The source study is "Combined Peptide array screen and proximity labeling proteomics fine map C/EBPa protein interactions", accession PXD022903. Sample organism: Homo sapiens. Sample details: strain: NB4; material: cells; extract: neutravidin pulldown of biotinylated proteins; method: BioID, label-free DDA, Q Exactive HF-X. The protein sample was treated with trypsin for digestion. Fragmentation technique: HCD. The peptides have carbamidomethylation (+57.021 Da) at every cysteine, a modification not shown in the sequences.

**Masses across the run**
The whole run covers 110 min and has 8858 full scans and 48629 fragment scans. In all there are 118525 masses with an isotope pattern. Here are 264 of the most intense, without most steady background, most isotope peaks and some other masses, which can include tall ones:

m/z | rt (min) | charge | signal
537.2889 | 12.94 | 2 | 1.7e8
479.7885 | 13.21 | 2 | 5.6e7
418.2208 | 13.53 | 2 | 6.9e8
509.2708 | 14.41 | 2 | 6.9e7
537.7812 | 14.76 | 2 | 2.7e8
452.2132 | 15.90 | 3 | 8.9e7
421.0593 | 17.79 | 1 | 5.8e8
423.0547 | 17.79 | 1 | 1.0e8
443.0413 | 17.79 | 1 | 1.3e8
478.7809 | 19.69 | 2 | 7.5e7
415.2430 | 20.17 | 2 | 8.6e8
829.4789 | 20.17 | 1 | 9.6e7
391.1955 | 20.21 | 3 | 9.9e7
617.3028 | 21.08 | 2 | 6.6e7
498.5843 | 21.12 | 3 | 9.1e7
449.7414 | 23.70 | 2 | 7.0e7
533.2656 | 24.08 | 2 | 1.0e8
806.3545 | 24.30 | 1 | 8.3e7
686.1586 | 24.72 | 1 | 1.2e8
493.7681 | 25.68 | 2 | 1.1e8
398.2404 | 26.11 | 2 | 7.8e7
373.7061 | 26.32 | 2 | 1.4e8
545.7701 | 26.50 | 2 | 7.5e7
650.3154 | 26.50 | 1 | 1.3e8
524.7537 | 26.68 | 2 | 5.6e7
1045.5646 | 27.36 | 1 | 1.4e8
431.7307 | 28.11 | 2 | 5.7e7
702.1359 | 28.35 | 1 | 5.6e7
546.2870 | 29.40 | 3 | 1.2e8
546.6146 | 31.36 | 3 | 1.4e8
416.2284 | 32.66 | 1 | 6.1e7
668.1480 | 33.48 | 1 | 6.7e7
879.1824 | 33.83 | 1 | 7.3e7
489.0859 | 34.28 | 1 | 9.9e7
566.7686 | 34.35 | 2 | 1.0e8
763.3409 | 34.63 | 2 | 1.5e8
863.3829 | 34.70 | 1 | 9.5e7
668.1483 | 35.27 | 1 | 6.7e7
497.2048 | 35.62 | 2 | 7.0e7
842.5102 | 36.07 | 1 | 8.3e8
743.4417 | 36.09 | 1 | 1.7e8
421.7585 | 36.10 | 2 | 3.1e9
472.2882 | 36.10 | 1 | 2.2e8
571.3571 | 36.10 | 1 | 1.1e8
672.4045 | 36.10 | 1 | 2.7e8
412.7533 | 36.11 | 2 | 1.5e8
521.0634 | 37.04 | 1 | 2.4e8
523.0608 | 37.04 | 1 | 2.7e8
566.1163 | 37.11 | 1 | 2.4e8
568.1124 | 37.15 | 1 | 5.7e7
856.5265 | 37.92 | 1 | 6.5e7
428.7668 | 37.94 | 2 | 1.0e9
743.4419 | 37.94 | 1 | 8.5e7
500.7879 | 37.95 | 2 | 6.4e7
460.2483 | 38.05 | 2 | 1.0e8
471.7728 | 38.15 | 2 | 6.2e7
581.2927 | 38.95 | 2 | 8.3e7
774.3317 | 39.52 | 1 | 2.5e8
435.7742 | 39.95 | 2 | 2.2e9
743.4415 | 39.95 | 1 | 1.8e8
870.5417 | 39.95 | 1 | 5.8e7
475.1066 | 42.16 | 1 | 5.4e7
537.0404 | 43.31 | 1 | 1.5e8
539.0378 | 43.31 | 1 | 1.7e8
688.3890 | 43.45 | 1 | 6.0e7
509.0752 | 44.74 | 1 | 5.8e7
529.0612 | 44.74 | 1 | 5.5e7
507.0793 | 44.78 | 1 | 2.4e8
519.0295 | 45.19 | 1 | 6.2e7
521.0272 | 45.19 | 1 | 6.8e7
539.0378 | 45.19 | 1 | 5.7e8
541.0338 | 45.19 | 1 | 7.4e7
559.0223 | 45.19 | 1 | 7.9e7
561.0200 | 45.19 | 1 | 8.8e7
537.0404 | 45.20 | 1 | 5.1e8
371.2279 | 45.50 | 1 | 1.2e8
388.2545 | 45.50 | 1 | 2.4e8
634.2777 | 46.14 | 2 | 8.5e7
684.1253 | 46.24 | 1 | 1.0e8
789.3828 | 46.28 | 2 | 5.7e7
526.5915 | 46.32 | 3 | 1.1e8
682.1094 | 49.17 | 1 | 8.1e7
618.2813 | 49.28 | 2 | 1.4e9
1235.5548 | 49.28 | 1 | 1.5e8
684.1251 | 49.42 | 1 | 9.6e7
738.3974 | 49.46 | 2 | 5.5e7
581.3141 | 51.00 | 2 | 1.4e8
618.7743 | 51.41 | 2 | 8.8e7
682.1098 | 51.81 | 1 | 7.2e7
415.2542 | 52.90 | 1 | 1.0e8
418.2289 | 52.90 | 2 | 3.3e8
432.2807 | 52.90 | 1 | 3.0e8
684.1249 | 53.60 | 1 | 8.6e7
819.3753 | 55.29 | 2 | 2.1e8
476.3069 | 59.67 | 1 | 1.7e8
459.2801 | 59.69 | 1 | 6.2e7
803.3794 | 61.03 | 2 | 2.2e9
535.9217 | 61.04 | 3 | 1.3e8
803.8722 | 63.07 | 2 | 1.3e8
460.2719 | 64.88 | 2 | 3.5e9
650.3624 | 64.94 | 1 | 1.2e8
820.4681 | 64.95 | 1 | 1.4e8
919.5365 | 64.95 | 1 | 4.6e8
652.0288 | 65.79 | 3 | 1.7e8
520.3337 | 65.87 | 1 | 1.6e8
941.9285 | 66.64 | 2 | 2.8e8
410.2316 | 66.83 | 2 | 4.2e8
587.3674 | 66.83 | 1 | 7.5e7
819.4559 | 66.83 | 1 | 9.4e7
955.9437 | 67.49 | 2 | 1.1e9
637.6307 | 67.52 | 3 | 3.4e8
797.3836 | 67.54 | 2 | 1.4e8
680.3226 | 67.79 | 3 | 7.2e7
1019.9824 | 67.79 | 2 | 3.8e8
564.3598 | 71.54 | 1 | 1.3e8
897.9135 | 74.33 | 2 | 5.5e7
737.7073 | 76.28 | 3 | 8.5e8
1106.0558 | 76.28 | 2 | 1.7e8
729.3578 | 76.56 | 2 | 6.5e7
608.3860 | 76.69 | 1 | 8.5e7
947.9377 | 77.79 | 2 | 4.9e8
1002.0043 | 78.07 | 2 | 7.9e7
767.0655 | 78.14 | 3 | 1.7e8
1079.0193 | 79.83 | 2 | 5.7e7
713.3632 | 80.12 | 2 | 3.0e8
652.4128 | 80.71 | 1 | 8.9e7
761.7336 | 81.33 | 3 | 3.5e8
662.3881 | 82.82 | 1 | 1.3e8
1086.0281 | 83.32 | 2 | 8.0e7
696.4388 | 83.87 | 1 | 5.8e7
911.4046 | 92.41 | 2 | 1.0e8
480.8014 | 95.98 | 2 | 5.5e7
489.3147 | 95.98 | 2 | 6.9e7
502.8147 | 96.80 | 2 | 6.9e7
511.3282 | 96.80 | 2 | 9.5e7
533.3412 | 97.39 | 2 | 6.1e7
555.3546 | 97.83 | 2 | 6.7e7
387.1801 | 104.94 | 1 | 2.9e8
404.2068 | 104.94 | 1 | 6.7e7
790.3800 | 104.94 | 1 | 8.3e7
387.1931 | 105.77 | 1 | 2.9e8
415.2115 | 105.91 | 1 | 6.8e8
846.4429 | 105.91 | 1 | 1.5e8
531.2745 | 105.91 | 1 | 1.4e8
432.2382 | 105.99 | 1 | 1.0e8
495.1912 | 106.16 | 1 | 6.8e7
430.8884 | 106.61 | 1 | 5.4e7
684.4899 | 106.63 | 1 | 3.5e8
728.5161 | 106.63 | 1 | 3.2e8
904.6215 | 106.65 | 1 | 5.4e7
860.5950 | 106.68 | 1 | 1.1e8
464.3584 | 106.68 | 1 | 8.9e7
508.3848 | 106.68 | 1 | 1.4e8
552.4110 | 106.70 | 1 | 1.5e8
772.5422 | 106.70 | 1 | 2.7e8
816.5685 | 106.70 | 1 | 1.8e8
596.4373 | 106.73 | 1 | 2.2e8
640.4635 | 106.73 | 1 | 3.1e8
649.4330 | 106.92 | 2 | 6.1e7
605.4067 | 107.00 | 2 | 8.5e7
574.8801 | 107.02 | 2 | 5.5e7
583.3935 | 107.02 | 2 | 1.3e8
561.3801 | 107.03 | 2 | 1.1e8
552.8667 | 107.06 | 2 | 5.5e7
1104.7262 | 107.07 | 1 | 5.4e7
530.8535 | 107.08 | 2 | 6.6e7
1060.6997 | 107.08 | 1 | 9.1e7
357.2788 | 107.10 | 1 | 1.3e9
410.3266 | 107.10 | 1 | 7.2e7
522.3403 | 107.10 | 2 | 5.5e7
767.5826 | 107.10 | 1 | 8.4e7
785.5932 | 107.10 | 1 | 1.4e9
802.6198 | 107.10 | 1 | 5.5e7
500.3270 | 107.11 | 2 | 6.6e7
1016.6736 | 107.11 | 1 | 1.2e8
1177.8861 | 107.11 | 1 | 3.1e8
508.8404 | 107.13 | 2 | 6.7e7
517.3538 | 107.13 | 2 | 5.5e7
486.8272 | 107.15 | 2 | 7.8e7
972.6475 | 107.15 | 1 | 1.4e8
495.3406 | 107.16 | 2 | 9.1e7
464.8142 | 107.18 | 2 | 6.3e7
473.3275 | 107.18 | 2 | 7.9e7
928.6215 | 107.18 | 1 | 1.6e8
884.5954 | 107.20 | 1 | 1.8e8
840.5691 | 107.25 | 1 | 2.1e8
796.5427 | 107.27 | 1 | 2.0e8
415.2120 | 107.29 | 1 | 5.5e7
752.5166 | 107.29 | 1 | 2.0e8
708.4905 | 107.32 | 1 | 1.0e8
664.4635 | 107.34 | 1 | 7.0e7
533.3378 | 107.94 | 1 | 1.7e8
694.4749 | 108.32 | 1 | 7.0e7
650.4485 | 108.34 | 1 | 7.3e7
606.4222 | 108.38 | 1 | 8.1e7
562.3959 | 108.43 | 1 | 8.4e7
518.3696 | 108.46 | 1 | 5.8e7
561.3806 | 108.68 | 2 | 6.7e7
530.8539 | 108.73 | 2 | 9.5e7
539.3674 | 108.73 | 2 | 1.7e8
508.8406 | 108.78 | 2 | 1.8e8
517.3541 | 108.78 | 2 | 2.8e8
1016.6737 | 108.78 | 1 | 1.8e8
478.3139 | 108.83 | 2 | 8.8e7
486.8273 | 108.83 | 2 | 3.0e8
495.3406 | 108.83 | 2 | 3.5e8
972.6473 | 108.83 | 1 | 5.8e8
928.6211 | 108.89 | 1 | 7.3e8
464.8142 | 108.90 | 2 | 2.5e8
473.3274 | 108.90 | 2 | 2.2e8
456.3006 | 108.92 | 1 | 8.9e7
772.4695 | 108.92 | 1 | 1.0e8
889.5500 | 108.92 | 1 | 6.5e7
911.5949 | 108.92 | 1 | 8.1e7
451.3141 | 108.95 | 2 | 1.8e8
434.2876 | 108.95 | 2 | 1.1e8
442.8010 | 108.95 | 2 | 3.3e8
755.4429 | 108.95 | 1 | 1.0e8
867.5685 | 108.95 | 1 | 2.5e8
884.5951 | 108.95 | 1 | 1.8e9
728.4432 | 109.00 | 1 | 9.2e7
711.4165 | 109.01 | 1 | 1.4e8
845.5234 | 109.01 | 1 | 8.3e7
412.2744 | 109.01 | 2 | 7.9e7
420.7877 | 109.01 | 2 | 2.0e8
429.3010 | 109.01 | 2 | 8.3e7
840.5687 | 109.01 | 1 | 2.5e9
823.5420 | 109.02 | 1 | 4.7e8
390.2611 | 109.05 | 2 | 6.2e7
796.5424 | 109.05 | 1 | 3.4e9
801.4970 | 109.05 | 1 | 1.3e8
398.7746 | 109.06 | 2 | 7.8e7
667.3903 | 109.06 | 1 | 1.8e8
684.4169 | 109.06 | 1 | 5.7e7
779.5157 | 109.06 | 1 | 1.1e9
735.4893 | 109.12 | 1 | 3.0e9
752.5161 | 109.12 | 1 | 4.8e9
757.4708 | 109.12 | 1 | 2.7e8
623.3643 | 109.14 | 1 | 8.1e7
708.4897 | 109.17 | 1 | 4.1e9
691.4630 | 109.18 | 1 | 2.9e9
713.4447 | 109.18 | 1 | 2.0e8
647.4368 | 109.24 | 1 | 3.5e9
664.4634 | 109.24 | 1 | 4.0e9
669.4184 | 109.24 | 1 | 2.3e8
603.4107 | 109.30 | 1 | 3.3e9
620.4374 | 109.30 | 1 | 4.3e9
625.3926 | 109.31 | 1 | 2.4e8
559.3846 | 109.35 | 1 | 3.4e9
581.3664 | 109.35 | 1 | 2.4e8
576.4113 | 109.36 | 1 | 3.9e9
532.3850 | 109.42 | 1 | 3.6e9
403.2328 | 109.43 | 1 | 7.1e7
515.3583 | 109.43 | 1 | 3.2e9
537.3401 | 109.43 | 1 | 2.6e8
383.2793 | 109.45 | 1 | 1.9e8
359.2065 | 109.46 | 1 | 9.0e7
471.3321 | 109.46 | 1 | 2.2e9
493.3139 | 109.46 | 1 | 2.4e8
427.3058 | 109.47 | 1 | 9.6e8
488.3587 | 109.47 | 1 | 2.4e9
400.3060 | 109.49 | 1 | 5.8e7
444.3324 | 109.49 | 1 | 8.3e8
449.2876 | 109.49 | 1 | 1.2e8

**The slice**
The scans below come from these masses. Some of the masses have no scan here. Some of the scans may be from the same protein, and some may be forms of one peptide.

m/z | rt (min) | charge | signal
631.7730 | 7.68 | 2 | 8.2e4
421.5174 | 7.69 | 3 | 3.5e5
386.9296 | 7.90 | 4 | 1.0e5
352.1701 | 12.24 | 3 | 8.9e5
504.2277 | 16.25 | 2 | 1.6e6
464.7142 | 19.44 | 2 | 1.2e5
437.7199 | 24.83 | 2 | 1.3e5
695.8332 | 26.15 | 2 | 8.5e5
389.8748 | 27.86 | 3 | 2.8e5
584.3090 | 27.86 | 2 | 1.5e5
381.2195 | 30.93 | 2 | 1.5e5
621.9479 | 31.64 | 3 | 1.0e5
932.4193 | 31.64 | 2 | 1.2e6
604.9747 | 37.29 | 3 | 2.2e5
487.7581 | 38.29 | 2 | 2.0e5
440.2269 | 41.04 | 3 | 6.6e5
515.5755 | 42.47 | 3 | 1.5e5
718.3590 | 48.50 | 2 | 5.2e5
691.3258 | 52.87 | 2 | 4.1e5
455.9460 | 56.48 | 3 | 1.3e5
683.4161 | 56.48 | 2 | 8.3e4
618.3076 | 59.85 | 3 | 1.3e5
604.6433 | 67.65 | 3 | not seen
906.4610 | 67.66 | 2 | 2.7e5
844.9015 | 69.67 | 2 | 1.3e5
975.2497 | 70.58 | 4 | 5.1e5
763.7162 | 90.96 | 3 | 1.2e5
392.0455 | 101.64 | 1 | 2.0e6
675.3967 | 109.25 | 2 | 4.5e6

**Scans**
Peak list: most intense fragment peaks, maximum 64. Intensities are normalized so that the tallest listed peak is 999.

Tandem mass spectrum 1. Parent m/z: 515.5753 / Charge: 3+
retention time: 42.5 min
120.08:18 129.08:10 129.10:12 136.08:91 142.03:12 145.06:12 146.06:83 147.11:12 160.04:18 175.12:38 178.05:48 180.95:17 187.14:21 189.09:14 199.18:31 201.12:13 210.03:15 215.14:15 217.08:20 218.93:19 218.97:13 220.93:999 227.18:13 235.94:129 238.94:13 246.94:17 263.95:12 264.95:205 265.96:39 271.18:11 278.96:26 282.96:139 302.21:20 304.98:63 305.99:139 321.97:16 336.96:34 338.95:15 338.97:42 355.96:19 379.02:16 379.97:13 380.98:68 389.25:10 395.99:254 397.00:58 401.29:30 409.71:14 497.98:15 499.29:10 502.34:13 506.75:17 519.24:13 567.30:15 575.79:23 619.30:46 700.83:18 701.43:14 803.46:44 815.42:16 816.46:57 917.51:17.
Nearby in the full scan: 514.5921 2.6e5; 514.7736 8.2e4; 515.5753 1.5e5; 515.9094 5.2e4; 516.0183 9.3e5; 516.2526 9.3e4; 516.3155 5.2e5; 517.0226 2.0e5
Proposed sequence: SGYSLNFSEGDGRR - 0.90
Source protein: Bromodomain adjacent to zinc finger domain protein 2A (BAZ2A, Q9UIF9)
Matched peaks:
136.08: Imm-Y
619.30: y11++
175.12: y1
575.79: y10++
700.83: y12++
120.08: Imm-F
519.24: y9++
145.06: b2

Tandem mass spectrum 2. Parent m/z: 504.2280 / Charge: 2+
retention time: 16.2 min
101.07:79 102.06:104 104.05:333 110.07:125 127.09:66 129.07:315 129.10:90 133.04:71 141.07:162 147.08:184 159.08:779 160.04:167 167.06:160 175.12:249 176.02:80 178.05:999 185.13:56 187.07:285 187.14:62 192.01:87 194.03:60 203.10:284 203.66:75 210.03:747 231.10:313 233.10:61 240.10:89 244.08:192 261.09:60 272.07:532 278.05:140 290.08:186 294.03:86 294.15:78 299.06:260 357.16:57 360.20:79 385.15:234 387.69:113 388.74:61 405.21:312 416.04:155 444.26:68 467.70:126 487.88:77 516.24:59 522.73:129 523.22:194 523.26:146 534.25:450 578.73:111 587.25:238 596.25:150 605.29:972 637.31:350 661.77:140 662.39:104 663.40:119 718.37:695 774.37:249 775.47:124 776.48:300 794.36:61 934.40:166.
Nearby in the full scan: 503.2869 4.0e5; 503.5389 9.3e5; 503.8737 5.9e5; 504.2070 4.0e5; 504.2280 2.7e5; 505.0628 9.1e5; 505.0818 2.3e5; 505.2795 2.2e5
Proposed sequence: ECLAETER - 0.99
Source protein: Cyclin-dependent kinase 2-associated protein 1 (CDK2AP1, O14519) (or a close relative)
Matched peaks:
605.29: y5
718.37: y6
272.07: b2-H2O
534.25: y4
405.21: y3
175.12: y1
385.15: b3-H2O
290.08: b2
102.06: a1
294.15: y5-H2O++
133.04: Imm-C(cam)
516.24: y4-H2O
Probably mixed in: DAMEQCHNYNAR (3+), giving b2 187.07, y3 360.20, y4 523.26, y5 637.31, y6 774.37, y7 934.40

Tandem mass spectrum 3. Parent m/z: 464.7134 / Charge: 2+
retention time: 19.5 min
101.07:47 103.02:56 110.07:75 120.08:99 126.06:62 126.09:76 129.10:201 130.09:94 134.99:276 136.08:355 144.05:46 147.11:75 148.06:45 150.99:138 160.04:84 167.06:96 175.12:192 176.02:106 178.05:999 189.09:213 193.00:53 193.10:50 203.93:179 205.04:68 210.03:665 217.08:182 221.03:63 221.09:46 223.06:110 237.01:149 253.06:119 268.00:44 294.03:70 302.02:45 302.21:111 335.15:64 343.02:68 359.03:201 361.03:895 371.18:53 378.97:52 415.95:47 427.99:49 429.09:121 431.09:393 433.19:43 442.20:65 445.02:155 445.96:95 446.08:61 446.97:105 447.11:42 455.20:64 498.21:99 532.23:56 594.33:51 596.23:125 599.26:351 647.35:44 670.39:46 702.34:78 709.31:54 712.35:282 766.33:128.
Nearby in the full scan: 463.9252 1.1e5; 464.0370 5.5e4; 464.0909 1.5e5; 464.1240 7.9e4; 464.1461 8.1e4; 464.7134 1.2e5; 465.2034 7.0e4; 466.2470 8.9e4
Proposed sequence: SEITYCR - 0.99
Source protein: ATP-dependent RNA helicase DHX29 (DHX29, Q7Z478)
Matched peaks:
136.08: Imm-Y
599.26: y4
712.35: y5
189.09: a2
175.12: y1
217.08: b2
498.21: y3
335.15: y2

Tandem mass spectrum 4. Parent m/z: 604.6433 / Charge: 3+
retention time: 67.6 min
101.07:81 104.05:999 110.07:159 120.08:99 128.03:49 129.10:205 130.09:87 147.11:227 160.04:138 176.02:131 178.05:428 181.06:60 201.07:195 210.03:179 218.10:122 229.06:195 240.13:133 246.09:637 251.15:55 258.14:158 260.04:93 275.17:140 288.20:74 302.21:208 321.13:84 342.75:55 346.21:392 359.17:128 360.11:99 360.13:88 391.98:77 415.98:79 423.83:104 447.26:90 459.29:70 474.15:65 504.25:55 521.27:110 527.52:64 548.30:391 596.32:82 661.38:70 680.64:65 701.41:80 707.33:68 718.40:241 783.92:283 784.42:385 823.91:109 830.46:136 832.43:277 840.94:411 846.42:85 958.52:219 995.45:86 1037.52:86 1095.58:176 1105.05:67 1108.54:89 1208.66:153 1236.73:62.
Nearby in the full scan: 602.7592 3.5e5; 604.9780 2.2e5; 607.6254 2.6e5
Proposed sequence: MNMNILHQEELIAQK - 0.99
Source protein: SURP and G-patch domain-containing protein 1 (SUGP1, Q8IWZ8)
Matched peaks:
104.05: Imm-M
246.09: b2
840.94: y14++
346.21: y3
548.30: y9++
784.42: y13++ iso1
783.92: y13++
832.43: y14-NH3++
718.40: y12++
147.11: y1
958.52: y8
129.10: y1-H2O
229.06: b2-NH3
1095.58: y9
110.07: Imm-H
258.14: y2-NH3
1208.66: y10
275.17: y2
830.46: y7
359.17: int MNI
218.10: a2
360.11: b3-NH3
360.13: int NMN
130.09: y1-NH3
596.32: y10-NH3++
101.07: Imm-Q
701.41: y6
459.29: y4
661.38: y11++
474.15: b4-NH3
251.15: int LH

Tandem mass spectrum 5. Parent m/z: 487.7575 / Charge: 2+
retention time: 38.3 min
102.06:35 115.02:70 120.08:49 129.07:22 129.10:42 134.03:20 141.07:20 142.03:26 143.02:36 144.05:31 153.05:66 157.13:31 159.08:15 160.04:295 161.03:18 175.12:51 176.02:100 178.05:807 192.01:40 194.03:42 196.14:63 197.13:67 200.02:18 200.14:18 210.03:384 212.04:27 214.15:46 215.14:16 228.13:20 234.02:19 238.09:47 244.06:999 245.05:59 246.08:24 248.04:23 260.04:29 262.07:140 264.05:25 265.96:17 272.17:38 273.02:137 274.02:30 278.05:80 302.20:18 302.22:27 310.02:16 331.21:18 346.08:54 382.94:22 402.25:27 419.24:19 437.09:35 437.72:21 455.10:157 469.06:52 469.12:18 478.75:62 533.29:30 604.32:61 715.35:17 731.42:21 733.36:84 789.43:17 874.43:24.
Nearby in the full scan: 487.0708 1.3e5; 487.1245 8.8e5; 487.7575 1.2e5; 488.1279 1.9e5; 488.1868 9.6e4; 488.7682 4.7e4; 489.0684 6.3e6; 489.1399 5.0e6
Proposed sequence: QIEANFPR - 0.90
Source protein: FAS-associated factor 2 (FAF2, Q96CS3)
Matched peaks:
733.36: y6
478.75: precursor-H2O++
604.32: y5
175.12: y1
120.08: Imm-F
214.15: a2
272.17: y2
102.06: Imm-E
533.29: y4
419.24: y3
715.35: y6-H2O

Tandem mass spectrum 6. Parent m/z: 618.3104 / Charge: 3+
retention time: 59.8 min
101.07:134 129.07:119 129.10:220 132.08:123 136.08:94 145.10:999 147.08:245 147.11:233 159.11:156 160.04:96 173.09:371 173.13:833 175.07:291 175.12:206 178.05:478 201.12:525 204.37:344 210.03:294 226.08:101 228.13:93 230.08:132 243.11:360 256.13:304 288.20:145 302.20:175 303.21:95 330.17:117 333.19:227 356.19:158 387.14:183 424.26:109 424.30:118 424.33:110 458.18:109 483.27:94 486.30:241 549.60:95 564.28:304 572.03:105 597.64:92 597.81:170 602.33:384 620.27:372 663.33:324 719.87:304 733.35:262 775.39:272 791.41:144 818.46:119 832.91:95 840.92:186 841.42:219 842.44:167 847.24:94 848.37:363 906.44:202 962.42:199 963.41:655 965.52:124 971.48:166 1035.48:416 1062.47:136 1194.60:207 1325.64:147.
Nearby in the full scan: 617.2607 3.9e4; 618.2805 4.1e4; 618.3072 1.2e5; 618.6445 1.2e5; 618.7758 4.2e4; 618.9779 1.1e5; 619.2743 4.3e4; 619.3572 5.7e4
Proposed sequence: TANQLMNDFAEKETLK - 0.90
Source protein: DNA repair protein RAD50 (RAD50, Q92878)
Matched peaks:
145.10: a2
173.09: b2
663.33: y11++
719.87: y12++
775.39: y13-NH3++
147.11: y1
129.10: y1-H2O
841.42: y14++ iso1
1194.60: y10
840.92: y14++
597.81: y10++
356.19: int NQL
1325.64: y11
101.07: Imm-Q
818.46: y7
483.27: y8++

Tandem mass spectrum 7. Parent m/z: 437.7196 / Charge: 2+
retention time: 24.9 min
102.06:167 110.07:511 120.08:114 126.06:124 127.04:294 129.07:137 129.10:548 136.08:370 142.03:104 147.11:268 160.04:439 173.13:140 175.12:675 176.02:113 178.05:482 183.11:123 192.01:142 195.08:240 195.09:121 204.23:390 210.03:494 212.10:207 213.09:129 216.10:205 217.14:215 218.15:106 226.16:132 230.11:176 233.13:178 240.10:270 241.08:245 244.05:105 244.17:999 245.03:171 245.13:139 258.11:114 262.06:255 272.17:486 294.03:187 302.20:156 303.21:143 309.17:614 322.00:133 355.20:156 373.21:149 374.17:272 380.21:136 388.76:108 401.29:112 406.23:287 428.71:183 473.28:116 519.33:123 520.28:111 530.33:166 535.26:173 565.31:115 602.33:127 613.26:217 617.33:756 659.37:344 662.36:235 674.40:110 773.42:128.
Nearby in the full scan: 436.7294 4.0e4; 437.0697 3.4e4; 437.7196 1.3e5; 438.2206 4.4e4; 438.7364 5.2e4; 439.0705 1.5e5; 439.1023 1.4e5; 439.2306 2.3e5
Proposed sequence: QEPFEPK - 0.99
Source protein: Zinc finger and BTB domain-containing protein 9 (ZBTB9, Q96C00)
Matched peaks:
244.17: y2
617.33: y5
309.17: y5++
129.10: y1-H2O
374.17: int EPF
240.10: b2-H2O
147.11: y1
241.08: b2-NH3
613.26: b5-H2O
428.71: precursor-H2O++
230.11: a2
102.06: Imm-E
355.20: y3-H2O
373.21: y3
226.16: y2-H2O
120.08: Imm-F
258.11: b2
520.28: y4

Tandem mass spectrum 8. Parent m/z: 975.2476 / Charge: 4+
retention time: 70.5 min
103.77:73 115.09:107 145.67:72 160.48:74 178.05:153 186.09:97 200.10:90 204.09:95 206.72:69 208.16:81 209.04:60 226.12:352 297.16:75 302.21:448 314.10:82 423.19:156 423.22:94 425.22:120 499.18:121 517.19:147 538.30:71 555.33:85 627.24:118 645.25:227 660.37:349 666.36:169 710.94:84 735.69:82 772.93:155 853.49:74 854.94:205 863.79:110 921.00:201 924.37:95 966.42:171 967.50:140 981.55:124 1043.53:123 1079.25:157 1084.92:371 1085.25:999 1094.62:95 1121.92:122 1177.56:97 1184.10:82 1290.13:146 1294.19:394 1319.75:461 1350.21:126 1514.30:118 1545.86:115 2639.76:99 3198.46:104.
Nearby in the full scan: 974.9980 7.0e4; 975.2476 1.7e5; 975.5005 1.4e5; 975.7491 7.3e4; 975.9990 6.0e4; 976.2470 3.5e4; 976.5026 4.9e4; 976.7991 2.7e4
Proposed sequence: GQDSEQPQAQLQPEAQLHAPAQPQPQLQLQLQSHK via the M+1 peak - 0.75; else GQDSEQPQ[Deamidated]AQLQPEAQLHAPAQPQPQLQLQLQSHK - 0.05
Source protein: Bromodomain adjacent to zinc finger domain protein 2A (BAZ2A, Q9UIF9), if the peptide is right
Matched peaks under the best match:
1085.25: y29+++ iso1
1319.75: y11
1294.19: y23++
1084.92: y29+++
660.37: y11++
645.25: b6
921.00: y16++
666.36: int PQAQLQ
772.93: y13++
517.19: b5
981.55: y8
499.18: b5-H2O
425.22: int QPQA
627.24: b6-H2O
1514.30: y27++
186.09: b2
924.37: b9-NH3
1094.62: y9
297.16: int PQA
853.49: y7
538.30: int PQAQL

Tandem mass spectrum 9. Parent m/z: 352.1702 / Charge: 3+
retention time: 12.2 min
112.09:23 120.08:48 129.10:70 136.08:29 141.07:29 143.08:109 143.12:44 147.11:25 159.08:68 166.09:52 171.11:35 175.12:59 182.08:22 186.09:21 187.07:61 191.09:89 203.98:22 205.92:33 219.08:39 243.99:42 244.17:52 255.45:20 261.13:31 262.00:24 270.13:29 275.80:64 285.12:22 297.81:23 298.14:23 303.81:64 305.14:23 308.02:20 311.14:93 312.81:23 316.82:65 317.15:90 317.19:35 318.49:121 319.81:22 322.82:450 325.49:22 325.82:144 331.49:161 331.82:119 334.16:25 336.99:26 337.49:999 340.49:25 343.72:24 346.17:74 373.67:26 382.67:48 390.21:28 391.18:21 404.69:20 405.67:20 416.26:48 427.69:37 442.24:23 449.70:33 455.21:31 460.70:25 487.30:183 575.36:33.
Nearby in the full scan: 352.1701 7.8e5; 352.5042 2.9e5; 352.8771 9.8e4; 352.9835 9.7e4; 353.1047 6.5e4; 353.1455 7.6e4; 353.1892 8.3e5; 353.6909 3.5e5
Proposed sequence: no confident match

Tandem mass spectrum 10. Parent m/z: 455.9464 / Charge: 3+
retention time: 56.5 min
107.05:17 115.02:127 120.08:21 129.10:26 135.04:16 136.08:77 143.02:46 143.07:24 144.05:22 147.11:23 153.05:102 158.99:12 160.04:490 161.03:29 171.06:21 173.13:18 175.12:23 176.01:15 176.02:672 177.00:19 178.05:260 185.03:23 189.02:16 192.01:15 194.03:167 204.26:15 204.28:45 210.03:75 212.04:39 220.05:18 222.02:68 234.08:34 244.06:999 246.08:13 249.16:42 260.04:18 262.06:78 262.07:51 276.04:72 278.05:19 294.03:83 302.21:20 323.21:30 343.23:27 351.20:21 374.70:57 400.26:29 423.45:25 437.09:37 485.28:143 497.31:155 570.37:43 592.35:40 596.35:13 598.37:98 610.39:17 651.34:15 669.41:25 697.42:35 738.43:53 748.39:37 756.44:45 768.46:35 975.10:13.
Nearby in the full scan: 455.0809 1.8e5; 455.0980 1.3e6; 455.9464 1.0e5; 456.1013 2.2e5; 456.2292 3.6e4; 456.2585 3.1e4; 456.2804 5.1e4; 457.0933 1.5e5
Proposed sequence: RTGLGLASLPGPVK - 0.90
Source protein: SURP and G-patch domain-containing protein 1 (SUGP1, Q8IWZ8)
Matched peaks:
497.31: y5
485.28: b5
598.37: b6
738.43: b8-H2O
756.44: b8
570.37: a6
249.16: y5++
768.46: y8
697.42: y7
400.26: y4
343.23: y3
129.10: y1-H2O
669.41: b7
147.11: y1
610.39: y6

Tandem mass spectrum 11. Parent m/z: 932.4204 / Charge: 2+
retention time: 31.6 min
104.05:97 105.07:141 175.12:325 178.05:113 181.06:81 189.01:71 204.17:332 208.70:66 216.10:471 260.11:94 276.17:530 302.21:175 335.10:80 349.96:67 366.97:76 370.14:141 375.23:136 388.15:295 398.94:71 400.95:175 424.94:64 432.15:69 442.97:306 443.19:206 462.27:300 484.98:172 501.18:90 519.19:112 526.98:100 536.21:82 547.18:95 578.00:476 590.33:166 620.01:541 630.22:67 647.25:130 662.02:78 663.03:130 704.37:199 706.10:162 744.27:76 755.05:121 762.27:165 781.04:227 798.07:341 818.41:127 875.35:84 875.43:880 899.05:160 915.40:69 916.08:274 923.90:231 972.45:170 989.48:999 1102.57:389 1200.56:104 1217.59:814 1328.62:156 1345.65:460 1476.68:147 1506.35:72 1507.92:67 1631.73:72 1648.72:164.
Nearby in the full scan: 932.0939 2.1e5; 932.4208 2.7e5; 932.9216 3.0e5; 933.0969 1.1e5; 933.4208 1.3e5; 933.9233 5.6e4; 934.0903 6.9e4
Proposed sequence: SQGDMQDLNGNNQSVTR - 0.99
Source protein: Signal transducer and activator of transcription 3 (STAT3, P40763)
Matched peaks:
989.48: y9
875.43: y8
1217.59: y11
276.17: y2
216.10: b2
1345.65: y12
1102.57: y10
175.12: y1
462.27: y4
388.15: b4
923.90: precursor-NH3++
704.37: y6
972.45: y9-NH3
590.33: y5
762.27: b7
1648.72: y15
1328.62: y12-NH3
1476.68: y13
370.14: b4-H2O
375.23: y3
647.25: b6
818.41: y7
519.19: b5
1200.56: y11-NH3
104.05: Imm-M
260.11: int MQ
501.18: b5-H2O
744.27: b7-H2O
432.15: int QGDM
630.22: b6-NH3

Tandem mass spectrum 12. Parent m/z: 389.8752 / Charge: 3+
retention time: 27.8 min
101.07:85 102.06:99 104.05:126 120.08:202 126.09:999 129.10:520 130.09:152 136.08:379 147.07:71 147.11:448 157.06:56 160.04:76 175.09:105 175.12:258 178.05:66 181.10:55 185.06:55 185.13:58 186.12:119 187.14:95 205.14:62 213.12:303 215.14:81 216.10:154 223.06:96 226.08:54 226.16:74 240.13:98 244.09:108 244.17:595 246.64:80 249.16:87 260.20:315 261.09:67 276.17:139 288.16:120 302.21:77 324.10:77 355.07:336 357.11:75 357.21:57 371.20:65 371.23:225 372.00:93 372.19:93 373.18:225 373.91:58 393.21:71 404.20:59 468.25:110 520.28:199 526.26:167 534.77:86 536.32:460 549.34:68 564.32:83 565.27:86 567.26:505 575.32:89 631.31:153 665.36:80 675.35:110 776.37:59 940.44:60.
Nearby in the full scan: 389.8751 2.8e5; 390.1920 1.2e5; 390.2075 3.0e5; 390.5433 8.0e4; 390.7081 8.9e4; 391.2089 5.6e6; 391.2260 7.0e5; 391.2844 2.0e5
Proposed sequence: VKEYQMELK - 0.99
Source protein: DNA repair protein RAD50 (RAD50, Q92878)
Matched peaks:
129.10: y1-H2O
147.11: y1
136.08: Imm-Y
260.20: y2
371.23: y3-H2O
520.28: b4
526.26: y8-NH3++
631.31: b5-NH3
130.09: y1-NH3
104.05: Imm-M
102.06: Imm-E
534.77: y8++
101.07: Imm-Q
940.44: y7
357.21: b3

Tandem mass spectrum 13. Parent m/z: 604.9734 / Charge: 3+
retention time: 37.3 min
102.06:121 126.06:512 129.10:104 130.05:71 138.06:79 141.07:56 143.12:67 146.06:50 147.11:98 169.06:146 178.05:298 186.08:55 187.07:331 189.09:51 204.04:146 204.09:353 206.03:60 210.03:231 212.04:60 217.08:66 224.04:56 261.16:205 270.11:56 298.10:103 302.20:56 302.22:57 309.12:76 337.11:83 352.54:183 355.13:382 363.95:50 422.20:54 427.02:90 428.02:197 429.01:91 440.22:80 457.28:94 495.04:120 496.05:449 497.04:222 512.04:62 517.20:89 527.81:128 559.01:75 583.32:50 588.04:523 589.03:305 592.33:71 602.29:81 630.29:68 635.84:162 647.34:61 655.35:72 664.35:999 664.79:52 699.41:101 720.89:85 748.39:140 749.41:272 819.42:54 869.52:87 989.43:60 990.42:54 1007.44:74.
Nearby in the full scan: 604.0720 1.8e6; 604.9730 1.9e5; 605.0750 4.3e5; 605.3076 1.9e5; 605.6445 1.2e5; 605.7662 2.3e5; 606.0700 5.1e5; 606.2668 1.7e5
Proposed sequence: EGEGLGSEGQGIKNPVNK - 0.99
Source protein: SURP and G-patch domain-containing protein 1 (SUGP1, Q8IWZ8)
Matched peaks:
664.35: y13++
355.13: b4-H2O
187.07: b2
749.41: y15++
261.16: y2
635.84: y12++
169.06: b2-H2O
527.81: y10++
102.06: a1
129.10: y1-H2O
298.10: b3-H2O
699.41: y6
147.11: y1
457.28: y4
869.52: y8
720.89: y14++
655.35: y13-H2O++
592.33: y11++
583.32: y11-H2O++

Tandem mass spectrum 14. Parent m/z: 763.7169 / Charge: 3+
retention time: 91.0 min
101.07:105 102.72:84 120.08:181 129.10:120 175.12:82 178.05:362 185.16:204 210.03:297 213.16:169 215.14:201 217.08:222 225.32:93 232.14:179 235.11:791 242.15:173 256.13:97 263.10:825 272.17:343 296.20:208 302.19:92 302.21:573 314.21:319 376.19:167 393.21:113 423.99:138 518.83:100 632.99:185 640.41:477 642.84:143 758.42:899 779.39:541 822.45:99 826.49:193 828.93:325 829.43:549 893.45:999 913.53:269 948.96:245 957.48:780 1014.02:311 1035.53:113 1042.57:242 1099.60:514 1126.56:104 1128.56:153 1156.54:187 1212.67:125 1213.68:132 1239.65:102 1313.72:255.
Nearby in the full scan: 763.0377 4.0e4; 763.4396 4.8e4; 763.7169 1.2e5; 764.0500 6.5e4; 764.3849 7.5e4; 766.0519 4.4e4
Proposed sequence: DFLQEVCLRPSADPIFEPR - 0.99
Source protein: Bromodomain adjacent to zinc finger domain protein 2A (BAZ2A, Q9UIF9)
Matched peaks:
893.45: y15++
758.42: y6
263.10: b2
235.11: a2
957.48: y16++
829.43: y14++ iso1
779.39: y13++
272.17: y2
828.93: y14++
1014.02: y17++
948.96: y16-NH3++
120.08: Imm-F
242.15: int LQ
376.19: b3
1128.56: y10
642.84: y11++
101.07: Imm-Q
256.13: int PSA
175.12: y1

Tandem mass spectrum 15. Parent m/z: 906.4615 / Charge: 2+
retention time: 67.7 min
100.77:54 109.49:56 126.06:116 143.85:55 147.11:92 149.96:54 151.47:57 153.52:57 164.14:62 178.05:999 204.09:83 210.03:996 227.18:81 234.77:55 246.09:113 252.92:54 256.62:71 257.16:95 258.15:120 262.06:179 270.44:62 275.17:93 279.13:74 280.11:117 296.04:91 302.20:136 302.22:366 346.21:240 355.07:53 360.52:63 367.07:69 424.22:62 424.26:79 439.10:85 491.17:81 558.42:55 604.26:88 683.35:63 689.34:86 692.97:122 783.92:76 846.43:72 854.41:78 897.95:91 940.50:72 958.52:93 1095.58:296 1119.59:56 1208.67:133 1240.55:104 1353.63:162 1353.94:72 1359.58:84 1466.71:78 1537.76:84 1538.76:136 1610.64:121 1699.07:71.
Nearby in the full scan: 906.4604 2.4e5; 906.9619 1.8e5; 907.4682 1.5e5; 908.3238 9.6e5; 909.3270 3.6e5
Same neutral mass as scan 4, in a different charge state and at about the same time. Recurring here: scan 4's b2, y1, y2, y3, y8, y9, y10 and y13++.
Proposed sequence: MNMNILHQEELIAQK - 0.99
Source protein: SURP and G-patch domain-containing protein 1 (SUGP1, Q8IWZ8)
Matched peaks:
1095.58: y9
346.21: y3
1353.63: b11
1538.76: b13 iso1
1208.67: y10
258.15: y2-NH3
246.09: b2
1240.55: b10
257.16: y2-H2O
275.17: y2
958.52: y8
147.11: y1
897.95: precursor-NH3++
604.26: b5
1537.76: b13
491.17: b4
1466.71: b12
854.41: b7
783.92: y13++
940.50: y8-H2O

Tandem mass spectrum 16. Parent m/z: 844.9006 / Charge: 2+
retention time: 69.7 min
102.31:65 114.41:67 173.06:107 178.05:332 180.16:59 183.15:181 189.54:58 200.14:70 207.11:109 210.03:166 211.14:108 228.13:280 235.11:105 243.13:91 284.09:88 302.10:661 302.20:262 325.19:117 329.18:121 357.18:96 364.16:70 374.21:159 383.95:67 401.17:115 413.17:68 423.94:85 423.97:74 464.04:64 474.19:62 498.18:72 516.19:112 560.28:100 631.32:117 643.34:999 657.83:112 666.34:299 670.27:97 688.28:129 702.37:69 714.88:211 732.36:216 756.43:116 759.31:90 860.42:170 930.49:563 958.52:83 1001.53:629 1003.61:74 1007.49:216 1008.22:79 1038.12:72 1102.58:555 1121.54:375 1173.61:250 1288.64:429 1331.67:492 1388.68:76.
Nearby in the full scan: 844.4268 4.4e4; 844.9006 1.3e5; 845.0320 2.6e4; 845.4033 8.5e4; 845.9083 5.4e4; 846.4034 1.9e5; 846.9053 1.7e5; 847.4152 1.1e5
Proposed sequence: DGEVDATASSIPELER - 0.99
Source protein: Bromodomain adjacent to zinc finger domain protein 2A (BAZ2A, Q9UIF9)
Matched peaks:
643.34: y5
302.10: b3
1001.53: y9
930.49: y8
1102.58: y10
1288.64: y12
1173.61: y11
183.15: int IP-CO
688.28: b7
756.43: y6
401.17: b4
516.19: b5
211.14: int IP
173.06: b2
670.27: b7-H2O
243.13: int EL
759.31: b8
284.09: b3-H2O
498.18: b5-H2O
Probably mixed in: GGLEPINFQTAADQAR (2+), giving b3 228.13, b4 357.18, y3 374.21, y5 560.28, y6 631.32, y7 732.36, y8 860.42, y9 1007.49, y10 1121.54, y12 1331.67

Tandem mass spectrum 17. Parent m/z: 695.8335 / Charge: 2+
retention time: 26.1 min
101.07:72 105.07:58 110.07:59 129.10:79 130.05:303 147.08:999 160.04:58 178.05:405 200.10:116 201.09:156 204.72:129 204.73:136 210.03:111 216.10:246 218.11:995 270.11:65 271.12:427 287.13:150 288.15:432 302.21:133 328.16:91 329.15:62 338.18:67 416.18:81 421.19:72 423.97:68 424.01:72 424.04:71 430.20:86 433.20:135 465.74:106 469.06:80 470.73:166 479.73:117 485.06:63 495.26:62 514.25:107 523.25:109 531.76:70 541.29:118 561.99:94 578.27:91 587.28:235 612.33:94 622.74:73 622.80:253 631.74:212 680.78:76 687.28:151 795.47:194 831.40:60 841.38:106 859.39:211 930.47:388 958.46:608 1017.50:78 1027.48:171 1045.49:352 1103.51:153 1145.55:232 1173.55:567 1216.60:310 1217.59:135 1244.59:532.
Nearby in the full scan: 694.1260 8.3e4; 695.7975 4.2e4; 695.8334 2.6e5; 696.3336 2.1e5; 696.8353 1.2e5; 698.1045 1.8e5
Proposed sequence: MRPGVACSVSQAQ - 0.99
Source protein: Large ribosomal subunit protein uL6 (RPL9, P32969)
Matched peaks:
147.08: y1
218.11: y2
958.46: b9
1173.55: b11
1244.59: b12
288.15: b2
271.12: b2-NH3
930.47: a9
1045.49: b10
1216.60: a12
130.05: y1-NH3
622.80: b12++
216.10: int SQ
587.28: b11++
1145.55: a11
859.39: b8
1027.48: b10-H2O
470.73: b9-H2O++
201.09: y2-NH3
1103.51: y11
287.13: int SQA
433.20: y4
541.29: b5
479.73: b9++
200.10: y2-H2O
523.25: b10++
514.25: b10-H2O++
841.38: b8-H2O
612.33: b6
328.16: y3-H2O
578.27: b11-H2O++
430.20: b8++
416.18: y4-NH3
1017.50: a10
101.07: Imm-Q
421.19: b8-H2O++
329.15: y3-NH3
831.40: a8

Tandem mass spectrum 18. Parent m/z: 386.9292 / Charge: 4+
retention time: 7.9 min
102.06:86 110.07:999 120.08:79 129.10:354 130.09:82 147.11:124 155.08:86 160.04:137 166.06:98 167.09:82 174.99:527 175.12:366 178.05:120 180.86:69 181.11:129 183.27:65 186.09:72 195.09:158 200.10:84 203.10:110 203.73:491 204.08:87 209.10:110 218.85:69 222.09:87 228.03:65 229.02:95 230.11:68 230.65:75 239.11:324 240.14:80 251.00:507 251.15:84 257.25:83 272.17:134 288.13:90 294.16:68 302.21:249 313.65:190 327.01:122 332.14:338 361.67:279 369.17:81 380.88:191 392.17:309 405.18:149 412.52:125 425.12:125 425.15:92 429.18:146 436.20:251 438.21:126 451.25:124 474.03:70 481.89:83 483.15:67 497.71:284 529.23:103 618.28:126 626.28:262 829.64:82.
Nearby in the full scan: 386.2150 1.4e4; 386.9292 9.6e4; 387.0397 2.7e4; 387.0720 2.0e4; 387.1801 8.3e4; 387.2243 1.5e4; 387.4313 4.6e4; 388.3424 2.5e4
Proposed sequence: THAGALHACPHCGR - 0.99
Source protein: Zinc finger and BTB domain-containing protein 9 (ZBTB9, Q96C00)
Matched peaks:
110.07: Imm-H
175.12: y1
332.14: y8+++
239.11: b2
392.17: y3
497.71: y8++
361.67: y13++++
626.28: y5
436.20: y12+++
313.65: y5++
429.18: y7++
618.28: y11++
438.21: b5
412.52: y11+++
529.23: y4
200.10: int AGA
481.89: y13+++

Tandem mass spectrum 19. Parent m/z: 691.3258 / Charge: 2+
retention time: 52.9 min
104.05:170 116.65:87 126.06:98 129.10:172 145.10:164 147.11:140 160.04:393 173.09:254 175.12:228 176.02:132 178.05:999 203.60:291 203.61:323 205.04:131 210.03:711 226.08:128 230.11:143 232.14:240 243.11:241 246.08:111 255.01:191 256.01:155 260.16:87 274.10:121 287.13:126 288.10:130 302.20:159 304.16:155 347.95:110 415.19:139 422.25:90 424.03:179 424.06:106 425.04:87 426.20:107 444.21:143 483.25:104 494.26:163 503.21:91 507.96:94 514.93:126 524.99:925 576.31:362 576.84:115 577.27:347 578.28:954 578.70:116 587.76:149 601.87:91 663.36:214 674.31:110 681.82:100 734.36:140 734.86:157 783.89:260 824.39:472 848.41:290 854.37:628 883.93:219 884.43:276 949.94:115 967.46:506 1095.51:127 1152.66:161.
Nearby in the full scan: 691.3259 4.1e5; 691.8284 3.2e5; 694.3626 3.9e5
Against scan 6, the neutral mass is about 471.27 Da lighter. Shared peaks include scan 6's b2 and y1. Shifted by that mass: scan 6's y11 to 854.37 (y7 here).
Proposed sequence: TANQLMNDFAEK - 0.99
Source protein: DNA repair protein RAD50 (RAD50, Q92878)
Matched peaks:
854.37: y7
967.46: y8
173.09: b2
129.10: y1-H2O
104.05: Imm-M
145.10: a2
494.26: y4
147.11: y1
415.19: b4
1095.51: y9
287.13: b3

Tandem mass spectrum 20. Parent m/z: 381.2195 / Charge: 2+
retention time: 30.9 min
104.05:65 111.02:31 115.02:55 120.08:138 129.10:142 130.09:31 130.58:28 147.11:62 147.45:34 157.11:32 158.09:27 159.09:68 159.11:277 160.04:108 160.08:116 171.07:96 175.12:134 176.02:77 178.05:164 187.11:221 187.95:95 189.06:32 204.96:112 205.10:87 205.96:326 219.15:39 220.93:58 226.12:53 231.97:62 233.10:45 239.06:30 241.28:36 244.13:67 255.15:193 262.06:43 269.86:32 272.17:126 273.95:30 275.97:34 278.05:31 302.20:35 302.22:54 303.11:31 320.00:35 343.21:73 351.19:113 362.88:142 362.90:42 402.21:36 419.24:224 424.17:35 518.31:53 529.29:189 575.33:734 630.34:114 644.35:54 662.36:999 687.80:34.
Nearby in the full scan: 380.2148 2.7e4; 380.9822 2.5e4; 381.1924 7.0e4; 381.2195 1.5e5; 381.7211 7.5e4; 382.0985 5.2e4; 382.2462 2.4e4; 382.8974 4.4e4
Proposed sequence: VSGVFPR - 0.99
Source protein: Zinc finger and BTB domain-containing protein 9 (ZBTB9, Q96C00)
Matched peaks:
662.36: y6
575.33: y5
159.11: a2
419.24: y3
187.11: b2
255.15: y2-NH3
120.08: Imm-F
175.12: y1
272.17: y2
244.13: b3
644.35: y6-H2O
518.31: y4
226.12: b3-H2O
402.21: y3-NH3
157.11: y1-H2O
158.09: y1-NH3

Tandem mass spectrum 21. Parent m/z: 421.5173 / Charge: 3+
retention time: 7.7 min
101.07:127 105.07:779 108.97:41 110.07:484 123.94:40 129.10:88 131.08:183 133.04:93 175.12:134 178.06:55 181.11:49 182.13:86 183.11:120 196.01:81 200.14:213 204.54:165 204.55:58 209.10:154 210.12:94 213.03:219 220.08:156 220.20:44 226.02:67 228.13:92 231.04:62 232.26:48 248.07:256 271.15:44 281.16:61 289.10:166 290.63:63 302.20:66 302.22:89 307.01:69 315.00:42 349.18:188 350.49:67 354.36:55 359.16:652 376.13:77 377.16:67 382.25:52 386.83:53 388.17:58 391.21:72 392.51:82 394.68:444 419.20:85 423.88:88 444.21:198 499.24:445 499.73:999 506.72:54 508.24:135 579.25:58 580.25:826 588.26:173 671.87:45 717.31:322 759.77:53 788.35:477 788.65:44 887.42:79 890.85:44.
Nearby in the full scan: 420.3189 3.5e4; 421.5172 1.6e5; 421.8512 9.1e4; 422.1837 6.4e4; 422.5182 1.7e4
Proposed sequence: SCQVAHCASSR - 0.99
Source protein: Histone acetyltransferase p300 (EP300, Q09472)
Matched peaks:
499.73: y9-NH3++
580.25: y5
359.16: y6++
110.07: Imm-H
788.35: y7
499.24: y9-H2O++
394.68: y7++
717.31: y6
248.07: b2
200.14: int QV-CO
444.21: y8++
349.18: y3
588.26: y10++
289.10: int CQ
220.08: a2
209.10: int AH
508.24: y9++
175.12: y1
101.07: Imm-Q
133.04: Imm-C(cam)
228.13: int QV
392.51: y10+++
887.42: y8
376.13: b3
290.63: y5++
388.17: int CQV
579.25: y10-H2O++
181.11: int AH-CO

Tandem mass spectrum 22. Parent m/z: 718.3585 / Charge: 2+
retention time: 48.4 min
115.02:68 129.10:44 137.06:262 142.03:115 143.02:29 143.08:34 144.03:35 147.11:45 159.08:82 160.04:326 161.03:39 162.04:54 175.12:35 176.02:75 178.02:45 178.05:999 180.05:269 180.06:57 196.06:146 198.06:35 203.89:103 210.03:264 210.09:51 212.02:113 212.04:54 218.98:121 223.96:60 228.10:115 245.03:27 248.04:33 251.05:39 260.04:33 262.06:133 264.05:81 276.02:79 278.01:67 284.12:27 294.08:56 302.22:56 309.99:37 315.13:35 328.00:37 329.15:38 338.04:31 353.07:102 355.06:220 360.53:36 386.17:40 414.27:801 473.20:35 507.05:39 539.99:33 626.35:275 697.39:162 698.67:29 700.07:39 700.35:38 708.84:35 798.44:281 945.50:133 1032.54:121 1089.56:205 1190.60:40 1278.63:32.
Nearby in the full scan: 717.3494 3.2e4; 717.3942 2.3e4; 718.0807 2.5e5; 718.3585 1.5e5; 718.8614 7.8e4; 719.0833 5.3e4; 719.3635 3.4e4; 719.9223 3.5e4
Proposed sequence: ASSTGSFTAPDPGLK - 0.99
Source protein: SURP and G-patch domain-containing protein 1 (SUGP1, Q8IWZ8)
Matched peaks:
414.27: y4
798.44: y8
626.35: y6
1089.56: y11
697.39: y7
945.50: y9
1032.54: y10
228.10: b3-H2O
159.08: b2
147.11: y1
129.10: y1-H2O
386.17: b5-H2O
1190.60: y12
329.15: b4-H2O
473.20: b6-H2O
284.12: int APD

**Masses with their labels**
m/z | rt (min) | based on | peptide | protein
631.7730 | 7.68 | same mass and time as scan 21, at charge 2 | SCQVAHCASSR | EP300
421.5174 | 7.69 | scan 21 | SCQVAHCASSR | EP300
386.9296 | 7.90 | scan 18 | THAGALHACPHCGR | ZBTB9
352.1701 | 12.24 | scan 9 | unlabelled | -
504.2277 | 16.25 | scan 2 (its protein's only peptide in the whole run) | ECLAETER | CDK2AP1 (or a close relative) (rests on one peptide)
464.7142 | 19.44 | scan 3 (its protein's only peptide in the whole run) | SEITYCR | DHX29 (rests on one peptide)
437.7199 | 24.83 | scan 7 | QEPFEPK | ZBTB9
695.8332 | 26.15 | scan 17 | MRPGVACSVSQAQ | RPL9
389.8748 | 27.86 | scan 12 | VKEYQMELK | RAD50
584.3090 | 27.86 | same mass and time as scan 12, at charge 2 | VKEYQMELK | RAD50
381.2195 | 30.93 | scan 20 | VSGVFPR | ZBTB9
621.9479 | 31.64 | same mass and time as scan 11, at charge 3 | SQGDMQDLNGNNQSVTR | STAT3
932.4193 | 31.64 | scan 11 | SQGDMQDLNGNNQSVTR | STAT3
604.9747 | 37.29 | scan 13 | EGEGLGSEGQGIKNPVNK | SUGP1
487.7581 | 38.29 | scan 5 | QIEANFPR | FAF2
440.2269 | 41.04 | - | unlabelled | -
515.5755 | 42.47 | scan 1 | SGYSLNFSEGDGRR | BAZ2A
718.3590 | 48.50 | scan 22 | ASSTGSFTAPDPGLK | SUGP1
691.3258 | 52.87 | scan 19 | TANQLMNDFAEK | RAD50
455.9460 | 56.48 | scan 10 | RTGLGLASLPGPVK | SUGP1
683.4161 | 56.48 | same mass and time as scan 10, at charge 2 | RTGLGLASLPGPVK | SUGP1
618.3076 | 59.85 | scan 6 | TANQLMNDFAEKETLK | RAD50
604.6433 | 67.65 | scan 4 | MNMNILHQEELIAQK | SUGP1
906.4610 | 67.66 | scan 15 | MNMNILHQEELIAQK | SUGP1
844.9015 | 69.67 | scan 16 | DGEVDATASSIPELER | BAZ2A
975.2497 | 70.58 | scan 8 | GQDSEQPQAQLQPEAQLHAPAQPQPQLQLQLQSHK via the M+1 peak (uncertain) | BAZ2A, if the peptide is right
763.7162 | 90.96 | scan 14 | DFLQEVCLRPSADPIFEPR | BAZ2A
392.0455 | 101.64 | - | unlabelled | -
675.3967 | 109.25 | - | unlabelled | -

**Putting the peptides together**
- Scans 1, 14 and 16: 3 peptides of Bromodomain adjacent to zinc finger domain protein 2A (BAZ2A, Q9UIF9). These scans cover residues 1073-1088, 1474-1492 and 1747-1760 of its 1905 residues. Scan 8 may belong here too.
- Scans 4, 10, 13, 15 and 22: 4 peptides of SURP and G-patch domain-containing protein 1 (SUGP1, Q8IWZ8). These scans cover residues 28-42, 131-144, 321-335 and 577-594 of its 645 residues.
- Scans 6, 12 and 19: 3 peptides of DNA repair protein RAD50 (RAD50, Q92878). These scans cover residues 203-211 and 410-425 of its 1312 residues.
- Scans 7, 18 and 20: 3 peptides of Zinc finger and BTB domain-containing protein 9 (ZBTB9, Q96C00). These scans cover residues 240-246, 287-293 and 432-445 of its 473 residues.